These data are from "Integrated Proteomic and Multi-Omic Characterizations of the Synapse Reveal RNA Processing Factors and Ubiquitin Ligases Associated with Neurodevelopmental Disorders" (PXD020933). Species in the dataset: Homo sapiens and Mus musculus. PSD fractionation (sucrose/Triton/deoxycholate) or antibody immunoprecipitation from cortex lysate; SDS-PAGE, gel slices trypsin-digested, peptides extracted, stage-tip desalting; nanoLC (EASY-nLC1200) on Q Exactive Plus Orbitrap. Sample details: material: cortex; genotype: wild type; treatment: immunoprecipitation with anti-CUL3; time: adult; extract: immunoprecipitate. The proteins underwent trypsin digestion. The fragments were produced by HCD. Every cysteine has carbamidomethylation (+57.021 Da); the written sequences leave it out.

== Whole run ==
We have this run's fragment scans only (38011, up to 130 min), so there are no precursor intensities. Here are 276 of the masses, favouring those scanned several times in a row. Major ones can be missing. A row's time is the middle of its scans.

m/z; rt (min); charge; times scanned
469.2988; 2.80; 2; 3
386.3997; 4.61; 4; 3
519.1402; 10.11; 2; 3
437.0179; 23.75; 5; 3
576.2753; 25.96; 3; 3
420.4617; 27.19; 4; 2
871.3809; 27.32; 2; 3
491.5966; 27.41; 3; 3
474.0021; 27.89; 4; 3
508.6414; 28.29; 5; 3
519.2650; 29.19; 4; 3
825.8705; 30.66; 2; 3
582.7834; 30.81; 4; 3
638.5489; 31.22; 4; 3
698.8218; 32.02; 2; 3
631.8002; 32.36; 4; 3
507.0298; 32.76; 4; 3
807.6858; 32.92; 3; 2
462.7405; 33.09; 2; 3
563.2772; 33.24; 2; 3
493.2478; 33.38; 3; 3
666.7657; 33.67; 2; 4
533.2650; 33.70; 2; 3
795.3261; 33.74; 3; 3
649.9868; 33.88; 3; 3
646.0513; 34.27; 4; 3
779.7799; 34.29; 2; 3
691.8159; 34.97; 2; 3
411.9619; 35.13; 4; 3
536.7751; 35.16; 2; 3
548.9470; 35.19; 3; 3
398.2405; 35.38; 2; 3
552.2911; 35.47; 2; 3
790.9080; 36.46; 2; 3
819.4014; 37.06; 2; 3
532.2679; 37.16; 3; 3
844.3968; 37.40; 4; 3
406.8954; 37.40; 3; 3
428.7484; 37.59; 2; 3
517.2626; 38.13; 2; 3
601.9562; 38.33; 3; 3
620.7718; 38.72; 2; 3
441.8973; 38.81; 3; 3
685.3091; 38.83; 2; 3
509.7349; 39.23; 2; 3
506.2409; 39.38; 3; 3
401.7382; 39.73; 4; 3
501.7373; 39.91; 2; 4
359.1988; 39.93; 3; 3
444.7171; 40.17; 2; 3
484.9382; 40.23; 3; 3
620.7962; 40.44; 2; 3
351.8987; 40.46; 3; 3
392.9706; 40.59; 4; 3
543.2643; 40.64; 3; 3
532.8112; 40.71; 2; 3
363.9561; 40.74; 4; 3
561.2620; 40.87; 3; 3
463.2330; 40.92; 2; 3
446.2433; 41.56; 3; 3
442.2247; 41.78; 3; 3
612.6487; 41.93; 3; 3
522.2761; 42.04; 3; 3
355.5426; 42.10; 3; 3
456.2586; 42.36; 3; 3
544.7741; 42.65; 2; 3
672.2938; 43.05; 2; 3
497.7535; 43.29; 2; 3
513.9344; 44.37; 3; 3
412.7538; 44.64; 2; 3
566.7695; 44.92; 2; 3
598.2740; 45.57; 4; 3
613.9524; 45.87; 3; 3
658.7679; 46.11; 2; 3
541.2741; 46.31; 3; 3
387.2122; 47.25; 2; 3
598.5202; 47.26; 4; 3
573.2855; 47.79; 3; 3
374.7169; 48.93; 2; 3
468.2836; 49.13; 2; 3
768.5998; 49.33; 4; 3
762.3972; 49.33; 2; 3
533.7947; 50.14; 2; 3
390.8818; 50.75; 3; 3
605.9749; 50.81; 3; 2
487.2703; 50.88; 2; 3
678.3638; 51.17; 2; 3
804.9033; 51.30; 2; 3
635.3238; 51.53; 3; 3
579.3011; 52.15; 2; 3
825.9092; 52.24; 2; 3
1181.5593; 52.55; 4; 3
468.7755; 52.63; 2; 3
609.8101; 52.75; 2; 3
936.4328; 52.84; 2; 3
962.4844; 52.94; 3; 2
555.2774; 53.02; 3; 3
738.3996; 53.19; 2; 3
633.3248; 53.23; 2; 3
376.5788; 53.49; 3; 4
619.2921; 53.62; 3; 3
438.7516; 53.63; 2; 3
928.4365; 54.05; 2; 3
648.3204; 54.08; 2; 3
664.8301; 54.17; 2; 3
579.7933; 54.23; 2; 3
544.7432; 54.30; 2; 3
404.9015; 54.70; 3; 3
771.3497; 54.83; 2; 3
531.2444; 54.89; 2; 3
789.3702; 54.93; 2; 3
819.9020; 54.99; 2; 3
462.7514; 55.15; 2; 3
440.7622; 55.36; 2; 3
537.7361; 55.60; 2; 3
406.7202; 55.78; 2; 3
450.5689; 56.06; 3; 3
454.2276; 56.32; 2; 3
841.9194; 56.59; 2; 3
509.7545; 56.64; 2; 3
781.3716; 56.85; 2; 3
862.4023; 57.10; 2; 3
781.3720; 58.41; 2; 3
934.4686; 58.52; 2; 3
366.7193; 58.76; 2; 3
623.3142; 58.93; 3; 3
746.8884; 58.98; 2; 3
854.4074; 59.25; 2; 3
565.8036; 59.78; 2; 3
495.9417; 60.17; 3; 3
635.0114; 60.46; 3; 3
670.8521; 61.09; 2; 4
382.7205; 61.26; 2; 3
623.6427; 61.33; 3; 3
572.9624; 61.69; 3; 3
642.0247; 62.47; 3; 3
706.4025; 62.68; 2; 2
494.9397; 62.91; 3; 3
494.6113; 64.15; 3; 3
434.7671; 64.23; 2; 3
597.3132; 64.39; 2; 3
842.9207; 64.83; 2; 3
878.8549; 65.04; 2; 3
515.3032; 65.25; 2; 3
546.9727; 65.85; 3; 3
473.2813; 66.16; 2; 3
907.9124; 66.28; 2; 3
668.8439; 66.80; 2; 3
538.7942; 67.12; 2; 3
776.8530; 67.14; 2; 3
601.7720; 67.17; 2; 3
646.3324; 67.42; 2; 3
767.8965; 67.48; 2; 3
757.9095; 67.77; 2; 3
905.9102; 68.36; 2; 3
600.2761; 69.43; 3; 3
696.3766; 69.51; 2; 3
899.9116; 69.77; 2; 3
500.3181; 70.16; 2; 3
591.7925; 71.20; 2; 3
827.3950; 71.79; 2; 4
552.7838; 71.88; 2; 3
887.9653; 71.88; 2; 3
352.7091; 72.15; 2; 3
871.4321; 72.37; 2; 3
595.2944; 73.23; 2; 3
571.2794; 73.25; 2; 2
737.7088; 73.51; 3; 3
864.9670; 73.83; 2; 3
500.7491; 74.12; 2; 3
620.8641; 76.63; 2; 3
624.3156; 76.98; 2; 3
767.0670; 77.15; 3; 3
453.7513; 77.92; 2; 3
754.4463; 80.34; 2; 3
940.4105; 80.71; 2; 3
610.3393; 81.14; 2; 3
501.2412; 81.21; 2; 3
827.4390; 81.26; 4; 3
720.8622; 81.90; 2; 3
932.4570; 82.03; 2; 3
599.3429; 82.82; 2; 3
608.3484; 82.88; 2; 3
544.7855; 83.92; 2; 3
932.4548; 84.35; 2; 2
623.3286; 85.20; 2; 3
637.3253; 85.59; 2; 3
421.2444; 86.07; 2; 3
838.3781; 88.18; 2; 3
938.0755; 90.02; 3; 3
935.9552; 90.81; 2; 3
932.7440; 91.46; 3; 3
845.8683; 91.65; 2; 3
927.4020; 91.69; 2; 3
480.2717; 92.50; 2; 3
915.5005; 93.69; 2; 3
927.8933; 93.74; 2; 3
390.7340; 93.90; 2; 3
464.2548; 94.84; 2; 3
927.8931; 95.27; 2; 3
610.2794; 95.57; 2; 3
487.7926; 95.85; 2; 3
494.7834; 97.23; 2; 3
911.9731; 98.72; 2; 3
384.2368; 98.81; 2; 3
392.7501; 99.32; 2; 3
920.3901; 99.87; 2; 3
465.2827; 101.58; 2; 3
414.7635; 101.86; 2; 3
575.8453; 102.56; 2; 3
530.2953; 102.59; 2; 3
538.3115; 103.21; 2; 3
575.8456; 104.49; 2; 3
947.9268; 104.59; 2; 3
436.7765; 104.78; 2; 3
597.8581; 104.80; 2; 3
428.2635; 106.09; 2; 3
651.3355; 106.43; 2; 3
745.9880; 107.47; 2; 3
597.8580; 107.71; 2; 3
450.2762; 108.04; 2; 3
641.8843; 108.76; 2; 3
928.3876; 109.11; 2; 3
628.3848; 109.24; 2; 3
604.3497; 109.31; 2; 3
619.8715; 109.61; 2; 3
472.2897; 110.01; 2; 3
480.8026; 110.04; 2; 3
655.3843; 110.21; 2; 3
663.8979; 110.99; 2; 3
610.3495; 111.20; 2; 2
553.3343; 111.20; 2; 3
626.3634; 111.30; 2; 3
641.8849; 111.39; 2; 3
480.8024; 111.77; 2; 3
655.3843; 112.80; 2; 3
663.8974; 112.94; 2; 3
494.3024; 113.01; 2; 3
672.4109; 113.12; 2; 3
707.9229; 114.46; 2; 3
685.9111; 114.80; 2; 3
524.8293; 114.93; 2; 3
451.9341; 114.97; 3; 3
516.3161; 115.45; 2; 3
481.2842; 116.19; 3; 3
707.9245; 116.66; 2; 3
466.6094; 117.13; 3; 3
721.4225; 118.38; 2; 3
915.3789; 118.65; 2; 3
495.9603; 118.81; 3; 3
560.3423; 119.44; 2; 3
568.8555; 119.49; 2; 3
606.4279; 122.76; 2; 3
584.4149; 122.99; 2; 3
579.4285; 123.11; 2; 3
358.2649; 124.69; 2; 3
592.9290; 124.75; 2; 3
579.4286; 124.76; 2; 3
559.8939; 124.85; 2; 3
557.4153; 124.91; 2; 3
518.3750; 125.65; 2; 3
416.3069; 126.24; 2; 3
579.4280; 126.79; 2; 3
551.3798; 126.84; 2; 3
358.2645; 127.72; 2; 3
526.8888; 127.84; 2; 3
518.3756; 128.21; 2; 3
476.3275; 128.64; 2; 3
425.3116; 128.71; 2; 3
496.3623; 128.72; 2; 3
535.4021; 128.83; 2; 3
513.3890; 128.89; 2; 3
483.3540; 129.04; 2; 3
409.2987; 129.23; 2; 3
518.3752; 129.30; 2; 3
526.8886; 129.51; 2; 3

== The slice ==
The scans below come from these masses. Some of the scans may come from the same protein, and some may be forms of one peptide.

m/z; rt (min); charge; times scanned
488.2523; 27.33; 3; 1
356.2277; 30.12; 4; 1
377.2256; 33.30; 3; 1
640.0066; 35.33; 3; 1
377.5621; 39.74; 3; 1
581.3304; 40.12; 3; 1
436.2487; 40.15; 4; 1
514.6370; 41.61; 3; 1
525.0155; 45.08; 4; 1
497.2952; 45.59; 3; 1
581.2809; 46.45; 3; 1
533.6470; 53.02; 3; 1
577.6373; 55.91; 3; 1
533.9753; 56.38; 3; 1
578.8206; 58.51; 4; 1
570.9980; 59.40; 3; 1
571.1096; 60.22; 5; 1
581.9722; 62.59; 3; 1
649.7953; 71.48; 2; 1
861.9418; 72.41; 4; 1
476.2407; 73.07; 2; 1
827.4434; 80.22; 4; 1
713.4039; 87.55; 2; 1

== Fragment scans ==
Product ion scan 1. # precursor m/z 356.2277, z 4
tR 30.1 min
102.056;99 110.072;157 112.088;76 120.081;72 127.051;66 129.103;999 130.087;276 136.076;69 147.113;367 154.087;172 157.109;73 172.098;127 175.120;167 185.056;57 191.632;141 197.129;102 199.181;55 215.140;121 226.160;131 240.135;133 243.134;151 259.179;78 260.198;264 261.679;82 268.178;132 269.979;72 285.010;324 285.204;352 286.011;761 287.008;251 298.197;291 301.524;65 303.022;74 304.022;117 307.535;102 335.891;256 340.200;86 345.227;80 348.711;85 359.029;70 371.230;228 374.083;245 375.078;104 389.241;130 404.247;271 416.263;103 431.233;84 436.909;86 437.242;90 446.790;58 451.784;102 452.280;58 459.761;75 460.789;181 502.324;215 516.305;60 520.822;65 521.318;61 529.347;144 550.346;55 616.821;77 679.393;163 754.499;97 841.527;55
Explained peaks: {"y(1)": 147.11, "y(2)": 260.20, "y(3)": 389.24, "y(4)": 502.32, "y(9)(2+)": 520.82, "b(2)": 285.20, "b(3)(2+)": 191.63, "b(5)": 550.35, "b(6)": 679.39, "b(6)(2+)": 340.20, "b(7)(2+)": 404.25, "b(8)(2+)": 460.79, "b(9)(3+)": 345.23, "y(1)-H2O": 129.10, "y(1)-NH3": 130.09, "y(3)-H2O": 371.23, "b(2)-NH3": 268.18, "b(8)-H2O(2+)": 451.78, "b(8)-NH3(2+)": 452.28, "immonium E": 102.06, "immonium R-NH3": 112.09}
Top candidate: RKPPAEKIIEIK
Reliability: firm
Alternatives: none close
From: Disks large homolog 4 (Dlg4, Q62108)

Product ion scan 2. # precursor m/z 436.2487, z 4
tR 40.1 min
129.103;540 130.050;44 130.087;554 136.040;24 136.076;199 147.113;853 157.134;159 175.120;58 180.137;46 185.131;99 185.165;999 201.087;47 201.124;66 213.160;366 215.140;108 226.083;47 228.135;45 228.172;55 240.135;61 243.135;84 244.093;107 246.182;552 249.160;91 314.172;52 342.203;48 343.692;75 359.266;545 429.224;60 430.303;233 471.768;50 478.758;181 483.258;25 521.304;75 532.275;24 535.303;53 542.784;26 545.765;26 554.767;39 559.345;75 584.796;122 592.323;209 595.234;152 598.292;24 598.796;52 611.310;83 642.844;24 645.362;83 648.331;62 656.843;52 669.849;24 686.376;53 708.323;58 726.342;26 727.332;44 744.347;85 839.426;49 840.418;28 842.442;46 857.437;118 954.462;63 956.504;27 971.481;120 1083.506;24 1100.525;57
Explained peaks: {"y(1)": 147.11, "y(2)": 246.18, "y(3)": 359.27, "y(3)(2+)": 180.14, "y(4)": 430.30, "y(5)": 559.35, "b(2)": 213.16, "b(3)": 342.20, "b(8)": 956.50, "b(8)(2+)": 478.76, "b(9)(2+)": 535.30, "b(10)(2+)": 592.32, "b(11)(2+)": 656.84, "y(1)-H2O": 129.10, "y(1)-NH3": 130.09, "y(2)-H2O": 228.17, "b(11)-NH3(2+)": 648.33, "a(2)": 185.17, "internal AL-CO": 157.13, "internal AL": 185.13, "internal EA": 201.09, "internal LE-CO": 215.14, "internal LN": 228.14, "internal LE": 243.14, "internal DQ": 244.09, "internal EAL": 314.17}
Top candidate: VLEKKDQDLNEALVK
Reliability: firm
Alternatives: none close
From: Myosin phosphatase Rho-interacting protein (Mprip, Q5SWZ5)

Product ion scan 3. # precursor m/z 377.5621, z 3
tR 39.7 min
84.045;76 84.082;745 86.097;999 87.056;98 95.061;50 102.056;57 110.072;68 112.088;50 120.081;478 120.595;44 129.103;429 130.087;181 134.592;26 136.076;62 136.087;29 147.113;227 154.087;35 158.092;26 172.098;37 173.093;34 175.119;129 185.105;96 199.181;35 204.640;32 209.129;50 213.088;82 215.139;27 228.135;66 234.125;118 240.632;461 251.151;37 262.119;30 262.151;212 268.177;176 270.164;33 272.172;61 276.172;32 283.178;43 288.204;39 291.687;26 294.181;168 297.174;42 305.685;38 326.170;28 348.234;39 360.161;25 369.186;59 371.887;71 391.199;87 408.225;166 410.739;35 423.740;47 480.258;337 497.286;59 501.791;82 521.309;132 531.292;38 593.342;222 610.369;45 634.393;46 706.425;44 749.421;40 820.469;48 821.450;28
Explained peaks: {"y(1)": 147.11, "y(2)": 294.18, "y(3)": 408.23, "y(4)": 521.31, "y(5)": 634.39, "y(6)": 749.42, "y(7)(2+)": 423.74, "y(8)(2+)": 501.79, "b(4)": 497.29, "b(5)": 610.37, "b(5)(2+)": 305.69, "y(1)-H2O": 129.10, "y(1)-NH3": 130.09, "y(2)-H2O": 276.17, "y(3)-NH3": 391.20, "b(2)-NH3": 268.18, "b(2)-NH3(2+)": 134.59, "b(4)-NH3": 480.26, "b(4)-NH3(2+)": 240.63, "b(5)-NH3": 593.34, "b(5)-NH3(2+)": 297.17, "b(6)-NH3": 706.43, "b(7)-NH3": 820.47, "b(7)-NH3(2+)": 410.74, "precursor-NH3(3+)": 371.89, "internal PD": 213.09, "internal LN": 228.14, "internal NF-CO": 234.13, "internal NF": 262.12, "internal PDL": 326.17, "internal RPD": 369.19, "immonium K-NH3": 84.08, "immonium L/I": 86.10, "immonium N": 87.06, "immonium R-NH3": 112.09, "immonium F": 120.08}
Top candidate: KRPDLLNFK
Reliability: firm
Alternatives: none close
From: Myosin phosphatase Rho-interacting protein (Mprip, Q5SWZ5)

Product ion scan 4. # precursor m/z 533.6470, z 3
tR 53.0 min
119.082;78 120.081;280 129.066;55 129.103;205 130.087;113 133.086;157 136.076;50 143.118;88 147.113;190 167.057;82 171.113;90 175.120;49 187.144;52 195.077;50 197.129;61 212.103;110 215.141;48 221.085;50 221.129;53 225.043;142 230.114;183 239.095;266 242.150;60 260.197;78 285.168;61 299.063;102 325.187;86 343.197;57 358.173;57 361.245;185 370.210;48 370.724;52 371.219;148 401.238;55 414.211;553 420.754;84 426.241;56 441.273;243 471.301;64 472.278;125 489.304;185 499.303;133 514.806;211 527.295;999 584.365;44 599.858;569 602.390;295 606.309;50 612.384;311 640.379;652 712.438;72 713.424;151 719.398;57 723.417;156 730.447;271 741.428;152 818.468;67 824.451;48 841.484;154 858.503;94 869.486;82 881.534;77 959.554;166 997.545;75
Explained peaks: {"y(1)": 147.11, "y(2)": 260.20, "y(3)": 361.25, "y(4)": 489.30, "y(5)": 602.39, "y(6)": 730.45, "y(7)": 858.50, "y(8)": 959.55, "b(2)": 285.17, "b(3)": 414.21, "b(4)": 527.30, "b(5)": 640.38, "b(6)": 741.43, "b(6)(2+)": 371.22, "b(7)": 869.49, "b(8)": 997.55, "y(1)-H2O": 129.10, "y(1)-NH3": 130.09, "y(4)-NH3": 472.28, "y(6)-H2O": 712.44, "y(6)-NH3": 713.42, "y(7)-NH3": 841.48, "y(7)-H2O(2+)": 420.75, "y(10)-H2O(2+)": 584.37, "b(6)-H2O": 723.42, "b(7)-H2O(2+)": 426.24, "a(4)": 499.30, "a(5)": 612.38, "internal IT-CO": 187.14, "internal IT-H2O": 197.13, "internal TQ-H2O": 212.10, "internal IT": 215.14, "internal TQ": 230.11, "internal QI": 242.15, "internal ITQ-H2O": 325.19, "internal ITQ": 343.20, "internal TQQ": 358.17, "internal QQI": 370.21}
Top candidate: RQELITQQIQTLK
Reliability: firm
Alternatives: none close
From: Myosin phosphatase Rho-interacting protein (Mprip, Q5SWZ5)

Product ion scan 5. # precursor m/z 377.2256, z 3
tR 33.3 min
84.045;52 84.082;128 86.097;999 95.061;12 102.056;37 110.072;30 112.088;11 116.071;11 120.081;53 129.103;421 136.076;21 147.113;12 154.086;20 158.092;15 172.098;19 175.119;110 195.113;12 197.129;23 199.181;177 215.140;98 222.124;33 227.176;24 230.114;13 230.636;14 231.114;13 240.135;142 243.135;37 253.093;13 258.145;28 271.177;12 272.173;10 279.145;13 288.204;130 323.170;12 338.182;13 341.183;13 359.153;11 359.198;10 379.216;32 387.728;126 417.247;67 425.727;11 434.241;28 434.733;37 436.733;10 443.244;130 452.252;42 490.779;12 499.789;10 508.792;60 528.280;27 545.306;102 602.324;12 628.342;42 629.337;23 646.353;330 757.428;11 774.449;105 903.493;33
Explained peaks: {"y(1)": 175.12, "y(2)": 288.20, "y(3)": 417.25, "y(4)": 545.31, "y(5)": 646.35, "y(6)": 774.45, "y(6)(2+)": 387.73, "y(7)": 903.49, "y(7)(2+)": 452.25, "y(8)(2+)": 508.79, "b(2)": 227.18, "y(1)-NH3": 158.09, "y(2)-NH3": 271.18, "y(4)-NH3": 528.28, "y(5)-H2O": 628.34, "y(6)-NH3": 757.43, "y(6)-NH3(2+)": 379.22, "y(7)-H2O(2+)": 443.24, "y(8)-H2O(2+)": 499.79, "a(2)": 199.18, "internal LE-CO": 215.14, "internal TQ": 230.11, "internal EK-H2O": 240.14, "internal LE": 243.14, "internal EK": 258.15, "immonium E-H2O": 84.05, "immonium K-NH3": 84.08, "immonium L/I": 86.10, "immonium E": 102.06, "immonium R-NH3": 112.09}
Top candidate: LLEKTQELR
Reliability: firm
Alternatives: none close
From: Myosin phosphatase Rho-interacting protein (Mprip, Q5SWZ5)

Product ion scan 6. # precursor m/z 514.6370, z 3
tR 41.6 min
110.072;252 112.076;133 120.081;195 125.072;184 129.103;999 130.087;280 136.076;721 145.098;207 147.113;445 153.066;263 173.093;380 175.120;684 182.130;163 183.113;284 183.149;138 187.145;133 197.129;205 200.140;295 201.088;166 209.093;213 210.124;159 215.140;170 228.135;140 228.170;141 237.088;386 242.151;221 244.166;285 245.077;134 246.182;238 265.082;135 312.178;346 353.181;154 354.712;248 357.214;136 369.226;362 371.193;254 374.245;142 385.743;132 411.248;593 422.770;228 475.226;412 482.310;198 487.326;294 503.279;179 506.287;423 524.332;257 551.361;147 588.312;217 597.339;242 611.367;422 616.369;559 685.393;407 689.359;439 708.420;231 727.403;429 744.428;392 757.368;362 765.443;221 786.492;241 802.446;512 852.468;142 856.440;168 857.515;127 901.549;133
Explained peaks: none
Top candidate: unknown

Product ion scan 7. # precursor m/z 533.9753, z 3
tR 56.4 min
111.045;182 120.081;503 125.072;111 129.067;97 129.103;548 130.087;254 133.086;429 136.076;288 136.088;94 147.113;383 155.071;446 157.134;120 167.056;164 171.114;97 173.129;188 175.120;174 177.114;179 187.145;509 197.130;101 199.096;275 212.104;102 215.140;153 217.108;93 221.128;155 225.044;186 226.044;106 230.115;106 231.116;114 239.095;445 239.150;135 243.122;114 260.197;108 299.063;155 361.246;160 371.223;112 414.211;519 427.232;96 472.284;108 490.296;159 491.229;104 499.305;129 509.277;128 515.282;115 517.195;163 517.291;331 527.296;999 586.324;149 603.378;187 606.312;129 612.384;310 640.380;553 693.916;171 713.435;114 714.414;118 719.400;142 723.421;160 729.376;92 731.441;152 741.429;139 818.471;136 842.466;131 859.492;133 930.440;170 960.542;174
Against scan 4, this peptide measures about 0.98 Da heavier. Shared peaks include that scan's b(3), b(4), b(5), b(6), y(1), y(2) and y(3). Shifted by that mass: scan 4's y(5) to 603.38, y(7) to 859.49, y(8) to 960.54.
Explained peaks: {"y(1)": 147.11, "y(2)": 260.20, "y(3)": 361.25, "y(5)": 603.38, "y(7)": 859.49, "y(8)": 960.54, "b(3)": 414.21, "b(4)": 527.30, "b(5)": 640.38, "b(6)": 741.43, "y(1)-H2O": 129.10, "y(1)-NH3": 130.09, "y(7)-NH3": 842.47, "b(3)-NH3(2+)": 199.10, "b(6)-H2O": 723.42, "a(5)": 612.38, "a(6)": 713.44}
Top candidate: RQELITQQIQ(deam)TLK
Reliability: firm
Alternatives: none close
From: Myosin phosphatase Rho-interacting protein (Mprip, Q5SWZ5)

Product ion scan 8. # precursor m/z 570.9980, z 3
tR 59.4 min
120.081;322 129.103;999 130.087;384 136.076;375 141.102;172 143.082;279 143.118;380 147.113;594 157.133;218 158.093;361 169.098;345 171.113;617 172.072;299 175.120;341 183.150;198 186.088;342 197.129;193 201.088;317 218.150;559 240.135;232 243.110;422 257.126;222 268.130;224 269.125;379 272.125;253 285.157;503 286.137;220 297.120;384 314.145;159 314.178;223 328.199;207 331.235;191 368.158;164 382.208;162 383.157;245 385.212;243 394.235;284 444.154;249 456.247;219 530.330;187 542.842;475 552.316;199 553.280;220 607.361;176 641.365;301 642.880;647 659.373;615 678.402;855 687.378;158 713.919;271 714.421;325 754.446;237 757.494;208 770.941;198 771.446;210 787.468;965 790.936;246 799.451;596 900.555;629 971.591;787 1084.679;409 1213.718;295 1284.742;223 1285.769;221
Explained peaks: {"y(1)": 147.11, "y(2)": 218.15, "y(3)": 331.24, "y(5)": 530.33, "y(6)": 659.37, "y(7)": 787.47, "y(7)(2+)": 394.24, "y(8)": 900.56, "y(9)": 971.59, "y(10)": 1084.68, "y(10)(2+)": 542.84, "y(11)": 1213.72, "y(11)(2+)": 607.36, "y(12)(2+)": 642.88, "y(13)(2+)": 678.40, "y(14)(2+)": 713.92, "y(15)(2+)": 770.94, "y(16)(2+)": 799.45, "b(2)": 171.11, "b(3)": 285.16, "y(1)-H2O": 129.10, "y(1)-NH3": 130.09, "y(6)-H2O": 641.37, "y(16)-NH3(2+)": 790.94, "b(3)-NH3": 268.13, "a(2)": 143.12, "internal AA": 143.08, "internal NA-CO": 158.09, "internal GN": 172.07, "internal NA": 186.09, "internal AE": 201.09, "internal GNA": 243.11, "internal NAA": 257.13, "internal AAE": 272.13, "internal GNAA": 314.15, "internal AAEL": 385.21, "y(14)(2+)+i": 714.42, "y(15)(2+)+i": 771.45}
Top candidate: LGNAAAELAIKEQALAK
Reliability: firm
Alternatives: none close
From: Myosin phosphatase Rho-interacting protein (Mprip, Q5SWZ5)

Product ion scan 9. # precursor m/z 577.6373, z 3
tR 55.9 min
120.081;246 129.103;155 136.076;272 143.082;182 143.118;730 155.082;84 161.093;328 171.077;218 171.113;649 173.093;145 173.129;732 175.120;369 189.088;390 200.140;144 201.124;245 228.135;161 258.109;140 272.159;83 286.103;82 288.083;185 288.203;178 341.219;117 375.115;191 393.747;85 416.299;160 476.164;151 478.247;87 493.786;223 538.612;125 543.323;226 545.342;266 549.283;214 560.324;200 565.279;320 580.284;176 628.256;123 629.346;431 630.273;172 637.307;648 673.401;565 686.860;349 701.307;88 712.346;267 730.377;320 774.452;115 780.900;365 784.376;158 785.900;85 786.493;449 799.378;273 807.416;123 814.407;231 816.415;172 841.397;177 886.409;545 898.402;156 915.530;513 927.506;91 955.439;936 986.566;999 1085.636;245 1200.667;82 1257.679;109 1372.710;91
Explained peaks: {"y(1)": 175.12, "y(2)": 288.20, "y(3)": 416.30, "y(4)": 545.34, "y(5)": 673.40, "y(6)": 786.49, "y(6)(2+)": 393.75, "y(7)": 915.53, "y(8)": 986.57, "y(8)(2+)": 493.79, "y(9)": 1085.64, "y(9)(2+)": 543.32, "y(10)": 1200.67, "y(11)": 1257.68, "y(11)(2+)": 629.35, "y(12)": 1372.71, "y(12)(2+)": 686.86, "y(13)(2+)": 730.38, "y(14)(2+)": 780.90, "y(15)(2+)": 816.42, "b(2)": 171.11, "b(3)": 272.16, "y(3)-NH3(2+)": 200.14, "y(15)-H2O(2+)": 807.42, "b(7)-H2O": 628.26, "a(2)": 143.12, "internal AT-H2O": 155.08, "internal TS-CO": 161.09, "internal TS-H2O": 171.08, "internal AT": 173.09, "internal TS": 189.09, "internal QE": 258.11, "internal DGD": 288.08, "internal SDGD": 375.12}
Top candidate: VATSDGDVAELQEKLR
Reliability: firm
Alternatives: none close
From: Myosin phosphatase Rho-interacting protein (Mprip, Q5SWZ5)

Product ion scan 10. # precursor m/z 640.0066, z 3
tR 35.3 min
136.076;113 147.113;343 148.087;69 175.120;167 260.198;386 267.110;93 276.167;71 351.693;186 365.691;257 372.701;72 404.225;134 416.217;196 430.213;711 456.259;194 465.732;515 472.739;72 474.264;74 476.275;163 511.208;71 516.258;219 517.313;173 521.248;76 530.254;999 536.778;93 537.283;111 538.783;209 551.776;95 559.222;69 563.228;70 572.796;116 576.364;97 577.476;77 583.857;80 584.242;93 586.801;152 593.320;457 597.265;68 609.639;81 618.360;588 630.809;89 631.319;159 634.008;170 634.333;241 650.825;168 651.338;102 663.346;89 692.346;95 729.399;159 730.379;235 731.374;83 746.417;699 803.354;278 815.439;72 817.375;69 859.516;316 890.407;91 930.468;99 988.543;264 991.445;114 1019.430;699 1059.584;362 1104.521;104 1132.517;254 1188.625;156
Explained peaks: {"y(1)": 175.12, "y(2)": 276.17, "y(3)": 404.23, "y(4)": 517.31, "y(5)": 618.36, "y(6)": 746.42, "y(8)": 988.54, "y(9)": 1059.58, "y(10)": 1188.63, "y(11)(2+)": 663.35, "b(4)": 456.26, "b(5)": 593.32, "b(6)": 730.38, "b(6)(2+)": 365.69, "b(7)(2+)": 430.21, "b(8)": 930.47, "b(8)(2+)": 465.73, "b(9)(2+)": 530.25, "b(10)(2+)": 586.80, "b(11)(2+)": 650.83, "y(6)-NH3": 729.40, "b(9)-H2O(2+)": 521.25, "b(12)-H2O(2+)": 692.35, "precursor-H2O(3+)": 634.01, "precursor-NH3(3+)": 634.33, "internal HE": 267.11}
Top candidate: DAIRHHEAEIQTLQTR
Reliability: firm
Alternatives: none close
From: Myosin phosphatase Rho-interacting protein (Mprip, Q5SWZ5)

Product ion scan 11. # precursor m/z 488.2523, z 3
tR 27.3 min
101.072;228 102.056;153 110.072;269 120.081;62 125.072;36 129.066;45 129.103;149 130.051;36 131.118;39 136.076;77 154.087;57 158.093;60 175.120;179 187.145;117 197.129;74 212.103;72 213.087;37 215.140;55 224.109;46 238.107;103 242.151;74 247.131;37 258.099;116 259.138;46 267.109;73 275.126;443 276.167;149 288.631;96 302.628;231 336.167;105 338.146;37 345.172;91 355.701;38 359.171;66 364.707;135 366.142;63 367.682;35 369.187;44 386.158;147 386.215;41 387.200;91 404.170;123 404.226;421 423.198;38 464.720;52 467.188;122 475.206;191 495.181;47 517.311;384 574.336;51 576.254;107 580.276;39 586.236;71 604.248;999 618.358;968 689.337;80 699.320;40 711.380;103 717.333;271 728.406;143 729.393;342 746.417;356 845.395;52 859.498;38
Relative to scan 10, the neutral mass is about 455.26 Da lighter. Recurring here: scan 10's y(1), y(2), y(3), y(4), y(5) and y(6). Moved by the same mass, divided by the ion's charge: scan 10's b(8) to 475.21 (b(4) here), b(8)(2+) to 238.11 (b(4)(2+) here), b(9)(2+) to 302.63 (b(5)(2+) here), b(10)(2+) to 359.17 (b(6)(2+) here), b(11)(2+) to 423.20 (b(7)(2+) here).
Explained peaks: {"y(1)": 175.12, "y(2)": 276.17, "y(3)": 404.23, "y(4)": 517.31, "y(5)": 618.36, "y(6)": 746.42, "y(7)": 859.50, "b(2)": 275.13, "b(3)": 404.17, "b(4)": 475.21, "b(4)(2+)": 238.11, "b(5)": 604.25, "b(5)(2+)": 302.63, "b(6)": 717.33, "b(6)(2+)": 359.17, "b(7)": 845.40, "b(7)(2+)": 423.20, "y(1)-NH3": 158.09, "y(2)-NH3": 259.14, "y(3)-H2O": 386.22, "y(3)-NH3": 387.20, "y(6)-H2O": 728.41, "y(6)-NH3": 729.39, "y(6)-H2O(2+)": 364.71, "b(3)-H2O": 386.16, "b(5)-H2O": 586.24, "b(6)-H2O": 699.32, "b(8)-H2O(2+)": 464.72, "a(2)": 247.13, "a(5)": 576.25, "a(6)": 689.34, "internal TL-CO": 187.15, "internal TL-H2O": 197.13, "internal TL": 215.14, "internal IQ": 242.15, "internal HE": 267.11, "internal HEA": 338.15, "internal HEAE": 467.19, "immonium Q": 101.07, "immonium E": 102.06, "immonium H": 110.07}
Top candidate: HHEAEIQTLQTR
Reliability: firm
Alternatives: none close
From: Myosin phosphatase Rho-interacting protein (Mprip, Q5SWZ5)

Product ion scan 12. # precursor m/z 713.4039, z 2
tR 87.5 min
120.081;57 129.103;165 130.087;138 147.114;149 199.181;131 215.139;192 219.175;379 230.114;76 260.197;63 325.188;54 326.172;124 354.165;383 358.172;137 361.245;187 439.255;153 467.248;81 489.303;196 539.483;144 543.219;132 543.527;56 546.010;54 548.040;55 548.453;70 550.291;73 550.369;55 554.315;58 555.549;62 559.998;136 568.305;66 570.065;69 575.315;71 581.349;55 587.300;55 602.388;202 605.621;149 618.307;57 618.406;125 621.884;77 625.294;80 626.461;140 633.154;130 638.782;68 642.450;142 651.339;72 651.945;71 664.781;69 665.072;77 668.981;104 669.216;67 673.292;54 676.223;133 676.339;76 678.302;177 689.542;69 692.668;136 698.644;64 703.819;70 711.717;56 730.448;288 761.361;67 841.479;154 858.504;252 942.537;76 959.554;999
Compared with scan 4, the neutral mass is about 173.13 Da lighter. Recurring here: that scan's y(1), y(2), y(3), y(4), y(5), y(6), y(7) and y(8). Shifted by that mass: scan 4's b(4) to 354.17 (b(3) here), b(5) to 467.25 (b(4) here).
Explained peaks: {"y(1)": 147.11, "y(2)": 260.20, "y(3)": 361.25, "y(4)": 489.30, "y(5)": 602.39, "y(6)": 730.45, "y(7)": 858.50, "y(8)": 959.55, "b(3)": 354.17, "b(4)": 467.25, "y(1)-H2O": 129.10, "y(1)-NH3": 130.09, "y(7)-NH3": 841.48, "b(5)-H2O": 550.29, "a(3)": 326.17, "a(4)": 439.26, "internal IT": 215.14, "internal TQ": 230.11, "internal TQQ": 358.17}
Top candidate: (pyro)-QELITQQIQTLK
Reliability: firm
Alternatives: none close
From: Myosin phosphatase Rho-interacting protein (Mprip, Q5SWZ5)

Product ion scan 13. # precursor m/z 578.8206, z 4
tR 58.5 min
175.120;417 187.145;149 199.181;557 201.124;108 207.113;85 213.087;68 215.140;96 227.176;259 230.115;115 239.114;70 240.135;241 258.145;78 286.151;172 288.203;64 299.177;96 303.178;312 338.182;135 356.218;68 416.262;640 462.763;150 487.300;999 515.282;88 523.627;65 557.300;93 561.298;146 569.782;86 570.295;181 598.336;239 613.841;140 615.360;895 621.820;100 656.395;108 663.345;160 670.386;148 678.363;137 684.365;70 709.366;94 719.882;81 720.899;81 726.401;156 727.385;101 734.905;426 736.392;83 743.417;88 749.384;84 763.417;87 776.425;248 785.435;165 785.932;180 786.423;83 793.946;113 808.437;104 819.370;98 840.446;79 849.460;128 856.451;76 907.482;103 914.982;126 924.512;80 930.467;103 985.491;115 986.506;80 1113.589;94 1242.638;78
Explained peaks: {"y(1)": 175.12, "y(2)": 303.18, "y(3)": 416.26, "y(4)": 487.30, "y(5)": 615.36, "y(6)": 743.42, "y(15)(2+)": 914.98, "b(2)": 227.18, "b(3)": 356.22, "b(10)(2+)": 613.84, "b(11)(2+)": 670.39, "b(12)(2+)": 734.91, "b(13)(2+)": 785.44, "b(14)(2+)": 849.46, "y(2)-NH3": 286.15, "y(5)-NH3": 598.34, "b(13)-H2O(2+)": 776.43, "b(14)-H2O(2+)": 840.45, "a(2)": 199.18, "internal TQ": 230.12, "internal EK-H2O": 240.14, "internal EK": 258.15, "b(13)(2+)+i": 785.93}
Top candidate: LLEKTQELRDLETQQALQR
Reliability: firm
Alternatives: none close
From: Myosin phosphatase Rho-interacting protein (Mprip, Q5SWZ5)

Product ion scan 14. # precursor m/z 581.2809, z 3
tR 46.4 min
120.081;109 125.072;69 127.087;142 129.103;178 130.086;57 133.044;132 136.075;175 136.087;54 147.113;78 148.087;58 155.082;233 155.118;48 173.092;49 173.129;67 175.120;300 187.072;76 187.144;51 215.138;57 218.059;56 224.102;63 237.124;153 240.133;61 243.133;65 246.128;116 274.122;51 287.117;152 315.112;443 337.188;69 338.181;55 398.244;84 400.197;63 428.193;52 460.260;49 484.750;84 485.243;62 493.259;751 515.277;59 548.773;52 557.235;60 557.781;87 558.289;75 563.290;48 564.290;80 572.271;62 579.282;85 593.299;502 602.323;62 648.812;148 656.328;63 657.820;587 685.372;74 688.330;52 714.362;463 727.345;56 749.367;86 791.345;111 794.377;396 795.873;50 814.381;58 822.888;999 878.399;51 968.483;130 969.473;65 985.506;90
Explained peaks: {"y(1)": 175.12, "y(3)": 460.26, "y(8)": 985.51, "y(8)(2+)": 493.26, "y(9)(2+)": 557.78, "y(10)(2+)": 593.30, "y(11)(2+)": 657.82, "y(12)(2+)": 714.36, "y(13)(2+)": 794.38, "y(14)(2+)": 822.89, "b(2)": 155.08, "b(3)": 315.11, "b(4)": 428.19, "b(5)": 557.24, "y(8)-NH3": 968.48, "y(8)-NH3(2+)": 484.75, "y(9)-H2O(2+)": 548.77, "y(11)-H2O(2+)": 648.81, "y(14)-NH3(2+)": 814.38, "a(2)": 127.09, "a(3)": 287.12, "internal GE": 187.07, "internal LE-CO": 215.14, "internal GC": 218.06, "internal LE": 243.13, "internal CL-CO": 246.13, "internal CL": 274.12, "immonium C(cam)": 133.04}
Top candidate: PGCLEAEPGELERER
Reliability: firm
Alternatives: none close
From: Myosin phosphatase Rho-interacting protein (Mprip, Q5SWZ5)

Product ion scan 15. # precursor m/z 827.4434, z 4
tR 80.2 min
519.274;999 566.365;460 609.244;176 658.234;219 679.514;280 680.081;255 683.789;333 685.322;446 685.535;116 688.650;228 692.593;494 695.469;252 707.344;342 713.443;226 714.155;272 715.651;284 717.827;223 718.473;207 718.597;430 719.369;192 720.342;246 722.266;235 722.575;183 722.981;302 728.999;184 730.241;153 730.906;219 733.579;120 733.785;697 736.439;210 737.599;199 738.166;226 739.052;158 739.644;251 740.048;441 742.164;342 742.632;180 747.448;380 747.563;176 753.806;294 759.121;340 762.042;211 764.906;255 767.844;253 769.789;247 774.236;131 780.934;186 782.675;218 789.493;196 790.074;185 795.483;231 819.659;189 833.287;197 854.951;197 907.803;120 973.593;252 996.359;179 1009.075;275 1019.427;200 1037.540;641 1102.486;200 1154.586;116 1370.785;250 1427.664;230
Explained peaks: none
Top candidate: unidentified

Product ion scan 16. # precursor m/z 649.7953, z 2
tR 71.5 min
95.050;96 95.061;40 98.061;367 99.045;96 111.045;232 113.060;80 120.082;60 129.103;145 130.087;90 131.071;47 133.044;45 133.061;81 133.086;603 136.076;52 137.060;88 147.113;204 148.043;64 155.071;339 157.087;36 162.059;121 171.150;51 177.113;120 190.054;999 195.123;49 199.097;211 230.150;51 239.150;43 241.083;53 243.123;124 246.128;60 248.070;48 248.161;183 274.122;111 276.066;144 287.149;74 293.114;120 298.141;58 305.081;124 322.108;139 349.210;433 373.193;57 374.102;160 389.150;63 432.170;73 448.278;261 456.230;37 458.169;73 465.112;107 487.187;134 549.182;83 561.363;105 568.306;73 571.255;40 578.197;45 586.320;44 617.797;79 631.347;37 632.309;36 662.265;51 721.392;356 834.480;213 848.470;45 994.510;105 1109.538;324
Explained peaks: {"y(1)": 147.11, "y(2)": 248.16, "y(3)": 349.21, "y(4)": 448.28, "y(5)": 561.36, "y(6)": 721.39, "y(7)": 834.48, "y(8)": 994.51, "y(9)": 1109.54, "b(1)": 190.05, "b(2)": 305.08, "b(3)": 465.11, "b(4)": 578.20, "y(1)-H2O": 129.10, "y(1)-NH3": 130.09, "y(2)-H2O": 230.15, "b(2)-CH4SO": 241.08, "a(1)": 162.06, "precursor-CH4SO(2+)": 617.80, "internal CL-CO": 246.13, "internal DC-CO": 248.07, "internal CL": 274.12, "internal DC": 276.07, "internal CIV": 373.19, "internal DCL": 389.15, "internal DCLC": 549.18, "immonium C(cam)": 133.04}
Top candidate: (ac)-M(ox)DCLCIVTTK
Reliability: firm
Alternatives: none close
From: Disks large homolog 4 (Dlg4, Q62108)

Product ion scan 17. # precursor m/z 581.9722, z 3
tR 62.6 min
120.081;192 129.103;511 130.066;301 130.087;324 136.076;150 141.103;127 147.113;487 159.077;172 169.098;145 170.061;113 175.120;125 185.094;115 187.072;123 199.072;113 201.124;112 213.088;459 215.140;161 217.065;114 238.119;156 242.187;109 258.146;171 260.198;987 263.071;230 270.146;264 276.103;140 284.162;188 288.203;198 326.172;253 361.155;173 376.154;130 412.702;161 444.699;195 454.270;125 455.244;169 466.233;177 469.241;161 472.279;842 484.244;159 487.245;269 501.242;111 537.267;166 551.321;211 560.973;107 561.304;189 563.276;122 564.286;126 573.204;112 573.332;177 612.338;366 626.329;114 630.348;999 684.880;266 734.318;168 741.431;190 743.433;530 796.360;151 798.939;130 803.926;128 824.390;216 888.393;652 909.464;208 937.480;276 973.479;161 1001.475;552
Explained peaks: {"y(1)": 147.11, "y(2)": 260.20, "y(4)": 472.28, "y(5)": 573.33, "y(6)": 630.35, "y(7)": 743.43, "y(13)(2+)": 684.88, "y(15)(2+)": 798.94, "b(2)": 263.07, "b(3)": 376.15, "b(6)": 734.32, "b(8)": 888.39, "b(8)(2+)": 444.70, "b(9)": 1001.48, "b(9)(2+)": 501.24, "y(1)-H2O": 129.10, "y(1)-NH3": 130.09, "y(2)-H2O": 242.19, "y(4)-H2O": 454.27, "y(6)-H2O": 612.34, "b(2)-CH4SO": 199.07, "b(8)-CH4SO": 824.39, "b(9)-CH4SO": 937.48, "a(9)": 973.48, "internal GT": 159.08, "internal SP": 185.09, "internal PD": 213.09, "internal PDL": 326.17}
Top candidate: M(ox)DIDRSPGLLGTPDLK
Reliability: firm
Alternatives: none close
From: Myosin phosphatase Rho-interacting protein (Mprip, Q5SWZ5)

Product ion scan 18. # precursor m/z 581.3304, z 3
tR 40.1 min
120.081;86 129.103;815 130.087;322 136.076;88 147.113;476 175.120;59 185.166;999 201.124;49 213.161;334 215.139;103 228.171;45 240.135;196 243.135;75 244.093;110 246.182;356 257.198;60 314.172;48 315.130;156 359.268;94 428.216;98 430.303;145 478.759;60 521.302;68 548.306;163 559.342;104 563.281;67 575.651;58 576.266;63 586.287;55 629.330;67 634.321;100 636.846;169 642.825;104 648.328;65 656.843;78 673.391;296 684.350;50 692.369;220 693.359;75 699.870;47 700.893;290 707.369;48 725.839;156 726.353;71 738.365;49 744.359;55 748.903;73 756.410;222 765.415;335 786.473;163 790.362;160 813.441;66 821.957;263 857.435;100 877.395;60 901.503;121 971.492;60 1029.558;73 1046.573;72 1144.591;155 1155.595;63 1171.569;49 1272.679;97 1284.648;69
The same neutral mass as scan 2, in a different charge state and at about the same time. Recurring here: that scan's b(2), b(8)(2+), b(11)(2+), y(1), y(2), y(3), y(4) and y(5).
Explained peaks: {"y(1)": 147.11, "y(2)": 246.18, "y(3)": 359.27, "y(4)": 430.30, "y(5)": 559.34, "y(6)": 673.39, "y(7)": 786.47, "y(8)": 901.50, "y(9)": 1029.56, "y(10)": 1144.59, "y(11)": 1272.68, "y(11)(2+)": 636.85, "y(12)(2+)": 700.89, "y(13)(2+)": 765.42, "y(14)(2+)": 821.96, "y(14)(3+)": 548.31, "b(2)": 213.16, "b(8)(2+)": 478.76, "b(11)(2+)": 656.84, "b(12)(2+)": 692.37, "b(13)(2+)": 748.90, "y(1)-H2O": 129.10, "y(1)-NH3": 130.09, "y(2)-H2O": 228.17, "y(13)-H2O(2+)": 756.41, "y(14)-NH3(2+)": 813.44, "b(11)-NH3(2+)": 648.33, "a(2)": 185.17, "precursor-NH3(3+)": 575.65, "internal LE-CO": 215.14, "internal LE": 243.14, "internal DQ": 244.09, "internal KK": 257.20, "internal EAL": 314.17, "internal NEA": 315.13, "internal LNEA": 428.22}
Top candidate: VLEKKDQDLNEALVK
Reliability: firm
Alternatives: none close
From: Myosin phosphatase Rho-interacting protein (Mprip, Q5SWZ5)

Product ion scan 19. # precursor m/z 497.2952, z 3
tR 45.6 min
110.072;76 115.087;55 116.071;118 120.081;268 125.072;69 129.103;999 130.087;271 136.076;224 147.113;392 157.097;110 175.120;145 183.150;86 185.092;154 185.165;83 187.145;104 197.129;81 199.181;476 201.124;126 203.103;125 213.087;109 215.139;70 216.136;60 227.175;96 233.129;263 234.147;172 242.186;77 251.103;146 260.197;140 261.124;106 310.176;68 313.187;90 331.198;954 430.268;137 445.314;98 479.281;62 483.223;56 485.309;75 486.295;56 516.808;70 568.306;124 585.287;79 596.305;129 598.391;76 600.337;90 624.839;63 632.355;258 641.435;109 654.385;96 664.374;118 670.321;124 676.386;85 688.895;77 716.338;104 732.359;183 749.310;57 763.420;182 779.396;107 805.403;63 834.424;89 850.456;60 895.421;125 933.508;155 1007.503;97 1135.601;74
Explained peaks: {"y(1)": 147.11, "y(2)": 234.15, "y(3)": 331.20, "y(4)": 430.27, "y(6)": 664.37, "y(7)": 779.40, "y(9)": 1007.50, "y(10)": 1135.60, "y(10)(2+)": 568.31, "y(11)(2+)": 632.36, "y(12)(2+)": 688.90, "b(2)": 227.18, "b(4)(2+)": 242.19, "b(5)": 598.39, "y(1)-H2O": 129.10, "y(1)-NH3": 130.09, "y(2)-H2O": 216.14, "y(3)-H2O": 313.19, "y(3)-H2O(2+)": 157.10, "a(2)": 199.18, "internal PS": 185.09, "internal VP": 197.13, "internal IKKD": 485.31, "immonium F": 120.08}
Top candidate: IIKKDIDSFVPSK
Reliability: firm
Alternatives: none close
From: Dihydrolipoyllysine-residue acetyltransferase component of pyruvate dehydrogenase complex, mitochondrial (Dlat, Q8BMF4)

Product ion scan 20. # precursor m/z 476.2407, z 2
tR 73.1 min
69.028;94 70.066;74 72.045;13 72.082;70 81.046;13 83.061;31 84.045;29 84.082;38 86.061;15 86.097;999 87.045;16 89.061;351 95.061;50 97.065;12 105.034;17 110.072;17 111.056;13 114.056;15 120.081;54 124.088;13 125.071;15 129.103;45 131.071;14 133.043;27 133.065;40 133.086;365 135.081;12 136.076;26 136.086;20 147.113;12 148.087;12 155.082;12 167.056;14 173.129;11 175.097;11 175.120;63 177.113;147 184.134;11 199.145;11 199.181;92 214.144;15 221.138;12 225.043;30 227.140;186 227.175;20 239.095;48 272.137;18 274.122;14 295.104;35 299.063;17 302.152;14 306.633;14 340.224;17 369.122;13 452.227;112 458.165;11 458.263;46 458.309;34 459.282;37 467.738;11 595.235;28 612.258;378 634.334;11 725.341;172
Explained peaks: {"y(1)": 175.12, "y(3)": 452.23, "y(4)": 612.26, "y(4)(2+)": 306.63, "y(5)": 725.34, "b(1)": 114.06, "b(2)": 227.14, "b(3)": 340.22, "y(2)-NH3": 272.14, "y(4)-NH3": 595.24, "a(1)": 86.06, "a(2)": 199.15, "internal LL-CO": 199.18, "internal LL": 227.18, "internal LC": 274.12, "immonium L/I": 86.10, "immonium C(cam)": 133.04, "immonium Y": 136.08}
Top candidate: (ac)-ALLCYNR
Reliability: firm
Alternatives: none close
From: Cysteine and histidine-rich domain-containing protein 1 (Chordc1, Q9D1P4)

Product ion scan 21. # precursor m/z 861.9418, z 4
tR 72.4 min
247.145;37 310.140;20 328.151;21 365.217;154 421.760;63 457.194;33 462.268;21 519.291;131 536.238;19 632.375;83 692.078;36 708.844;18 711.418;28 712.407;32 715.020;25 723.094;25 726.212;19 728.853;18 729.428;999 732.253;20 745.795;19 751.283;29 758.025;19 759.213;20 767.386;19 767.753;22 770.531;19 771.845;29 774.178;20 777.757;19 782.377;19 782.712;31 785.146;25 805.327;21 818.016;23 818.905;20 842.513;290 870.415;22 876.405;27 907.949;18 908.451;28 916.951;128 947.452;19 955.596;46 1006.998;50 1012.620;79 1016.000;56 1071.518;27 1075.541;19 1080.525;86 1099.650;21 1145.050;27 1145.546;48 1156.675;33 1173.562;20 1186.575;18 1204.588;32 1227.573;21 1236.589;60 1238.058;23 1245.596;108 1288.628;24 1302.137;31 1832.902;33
Explained peaks: {"y(4)": 462.27, "y(5)": 519.29, "y(6)": 632.38, "y(7)": 729.43, "y(7)(2+)": 365.22, "y(8)": 842.51, "y(8)(2+)": 421.76, "y(9)": 955.60, "y(10)": 1012.62, "y(11)": 1099.65, "y(12)": 1156.68, "b(2)": 247.15, "b(5)": 536.24, "b(8)": 876.41, "b(9)": 947.45, "b(10)": 1075.54, "b(11)": 1204.59, "b(17)": 1832.90, "b(17)(2+)": 916.95, "b(19)(2+)": 1016.00, "b(20)(2+)": 1080.53, "b(21)(2+)": 1145.05, "b(22)(2+)": 1173.56, "b(22)(3+)": 782.71, "b(24)(2+)": 1245.60, "b(25)(2+)": 1302.14, "y(7)-H2O": 711.42, "y(7)-NH3": 712.41, "b(11)-H2O": 1186.58, "b(17)-H2O(2+)": 907.95, "b(19)-H2O(2+)": 1007.00, "b(20)-H2O(2+)": 1071.52, "b(24)-H2O(2+)": 1236.59, "internal TEP-H2O": 310.14, "internal TEP": 328.15, "internal EPTE": 457.19, "b(17)-H2O(2+)+i": 908.45, "b(21)(2+)+i": 1145.55}
Top candidate: FVSDSPKDAKEPLSTTEPTEEGSGILPLGSVTR
Reliability: firm
Alternatives: none close
From: Myosin phosphatase Rho-interacting protein (Mprip, Q5SWZ5)

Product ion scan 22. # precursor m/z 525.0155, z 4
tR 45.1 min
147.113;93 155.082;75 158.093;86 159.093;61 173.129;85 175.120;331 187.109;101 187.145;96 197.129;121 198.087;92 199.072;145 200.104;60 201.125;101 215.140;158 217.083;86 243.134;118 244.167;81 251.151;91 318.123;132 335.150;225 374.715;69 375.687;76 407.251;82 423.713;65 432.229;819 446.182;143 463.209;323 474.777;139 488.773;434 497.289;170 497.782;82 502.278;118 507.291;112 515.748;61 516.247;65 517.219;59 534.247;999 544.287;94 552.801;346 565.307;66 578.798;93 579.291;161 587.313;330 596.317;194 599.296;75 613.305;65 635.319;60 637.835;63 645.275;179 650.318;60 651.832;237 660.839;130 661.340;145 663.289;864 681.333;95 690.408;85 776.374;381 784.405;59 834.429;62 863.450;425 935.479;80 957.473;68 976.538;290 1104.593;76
Explained peaks: {"y(1)": 175.12, "y(2)": 335.15, "y(3)": 463.21, "y(4)": 534.25, "y(5)": 663.29, "y(6)": 776.37, "b(2)": 251.15, "b(3)": 407.25, "b(6)(2+)": 374.72, "b(7)": 863.45, "b(7)(2+)": 432.23, "b(8)": 976.54, "b(8)(2+)": 488.77, "b(9)": 1104.59, "b(9)(2+)": 552.80, "b(10)(2+)": 596.32, "b(11)(2+)": 660.84, "y(1)-NH3": 158.09, "y(2)-NH3": 318.12, "y(3)-NH3": 446.18, "y(4)-NH3": 517.22, "y(5)-H2O": 645.28, "b(7)-NH3(2+)": 423.71, "b(9)-NH3(2+)": 544.29, "b(10)-H2O(2+)": 587.31, "b(11)-H2O(2+)": 651.83, "internal SE-H2O": 199.07, "internal AQ": 200.10, "internal EL-CO": 215.14, "internal SE": 217.08, "internal EL": 243.13, "b(11)(2+)+i": 661.34}
Top candidate: LHRVNQDLQSELEAQCR via the M+1 peak
Reliability: firm
Alternatives: none close
From: Myosin phosphatase Rho-interacting protein (Mprip, Q5SWZ5)

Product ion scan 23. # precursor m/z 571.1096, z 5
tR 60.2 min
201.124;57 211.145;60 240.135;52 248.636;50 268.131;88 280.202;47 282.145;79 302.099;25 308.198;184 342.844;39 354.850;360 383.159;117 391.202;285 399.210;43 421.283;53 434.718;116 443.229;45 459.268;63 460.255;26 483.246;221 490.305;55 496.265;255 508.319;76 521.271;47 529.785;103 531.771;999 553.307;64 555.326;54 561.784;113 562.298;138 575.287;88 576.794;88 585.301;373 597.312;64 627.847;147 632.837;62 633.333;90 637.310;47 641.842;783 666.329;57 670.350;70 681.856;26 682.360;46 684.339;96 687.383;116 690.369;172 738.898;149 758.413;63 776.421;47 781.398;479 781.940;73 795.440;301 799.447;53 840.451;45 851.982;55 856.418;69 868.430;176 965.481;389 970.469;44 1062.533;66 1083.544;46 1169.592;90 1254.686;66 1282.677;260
Explained peaks: {"y(3)": 399.21, "y(4)": 496.27, "y(4)(2+)": 248.64, "y(5)": 597.31, "y(6)": 684.34, "y(7)": 781.40, "y(7)(2+)": 391.20, "y(8)": 868.43, "y(8)(2+)": 434.72, "y(9)": 965.48, "y(9)(2+)": 483.25, "y(10)": 1062.53, "y(10)(2+)": 531.77, "y(10)(3+)": 354.85, "y(11)(2+)": 575.29, "b(4)": 443.23, "b(9)(2+)": 521.27, "b(10)": 1169.59, "b(10)(2+)": 585.30, "b(11)": 1282.68, "b(11)(2+)": 641.84, "b(12)(2+)": 690.37, "b(13)(2+)": 738.90, "b(14)(2+)": 795.44, "b(15)(2+)": 851.98, "y(6)-H2O": 666.33, "y(15)-H2O(2+)": 776.42, "b(11)-H2O(2+)": 632.84, "b(11)-NH3(2+)": 633.33, "b(12)-NH3(2+)": 681.86, "a(11)": 1254.69, "internal LS": 201.12, "internal LP": 211.15, "internal SPP": 282.15, "internal LPP": 308.20, "internal LPPL": 421.28}
Top candidate: AKQDLRAEEQLPPLLSPPSPSTPHSR
Reliability: firm
Alternatives: none close
From: Myosin phosphatase Rho-interacting protein (Mprip, Q5SWZ5)

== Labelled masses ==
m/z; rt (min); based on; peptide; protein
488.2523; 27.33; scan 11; HHEAEIQTLQTR; Mprip
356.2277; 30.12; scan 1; RKPPAEKIIEIK; Dlg4
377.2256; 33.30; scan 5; LLEKTQELR; Mprip
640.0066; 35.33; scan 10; DAIRHHEAEIQTLQTR; Mprip
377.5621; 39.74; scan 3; KRPDLLNFK; Mprip
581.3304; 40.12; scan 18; VLEKKDQDLNEALVK; Mprip
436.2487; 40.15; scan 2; VLEKKDQDLNEALVK; Mprip
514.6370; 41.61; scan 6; not assigned; -
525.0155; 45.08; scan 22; LHRVNQDLQSELEAQCR via the M+1 peak; Mprip
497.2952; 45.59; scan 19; IIKKDIDSFVPSK; Dlat
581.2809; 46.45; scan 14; PGCLEAEPGELERER; Mprip
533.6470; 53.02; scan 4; RQELITQQIQTLK; Mprip
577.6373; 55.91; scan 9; VATSDGDVAELQEKLR; Mprip
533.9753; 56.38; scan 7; RQELITQQIQ(deam)TLK; Mprip
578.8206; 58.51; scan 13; LLEKTQELRDLETQQALQR; Mprip
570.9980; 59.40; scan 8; LGNAAAELAIKEQALAK; Mprip
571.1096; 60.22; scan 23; AKQDLRAEEQLPPLLSPPSPSTPHSR; Mprip
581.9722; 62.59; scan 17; M(ox)DIDRSPGLLGTPDLK; Mprip
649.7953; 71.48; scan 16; (ac)-M(ox)DCLCIVTTK; Dlg4
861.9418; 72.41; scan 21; FVSDSPKDAKEPLSTTEPTEEGSGILPLGSVTR; Mprip
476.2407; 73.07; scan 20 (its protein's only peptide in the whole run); (ac)-ALLCYNR; Chordc1 (rests on one peptide)
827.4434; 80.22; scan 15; not assigned; -
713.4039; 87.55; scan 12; (pyro)-QELITQQIQTLK; Mprip

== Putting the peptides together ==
- Scans 1 and 16: 2 peptides of Disks large homolog 4 (Dlg4, Q62108). These scans cover residues 1-10 and 151-162 of its 724 residues.
- Scans 2, 3, 4, 5, 7, 8, 9, 10, 11, 12, 13, 14, 17, 18, 21, 22 and 23: 15 peptides of Myosin phosphatase Rho-interacting protein (Mprip, Q5SWZ5). These scans cover residues 274-299, 345-353, 533-547, 576-591, 698-727, 735-767, 811-829, 966-981, 1025-1039 and 1064-1096 of its 2269 residues.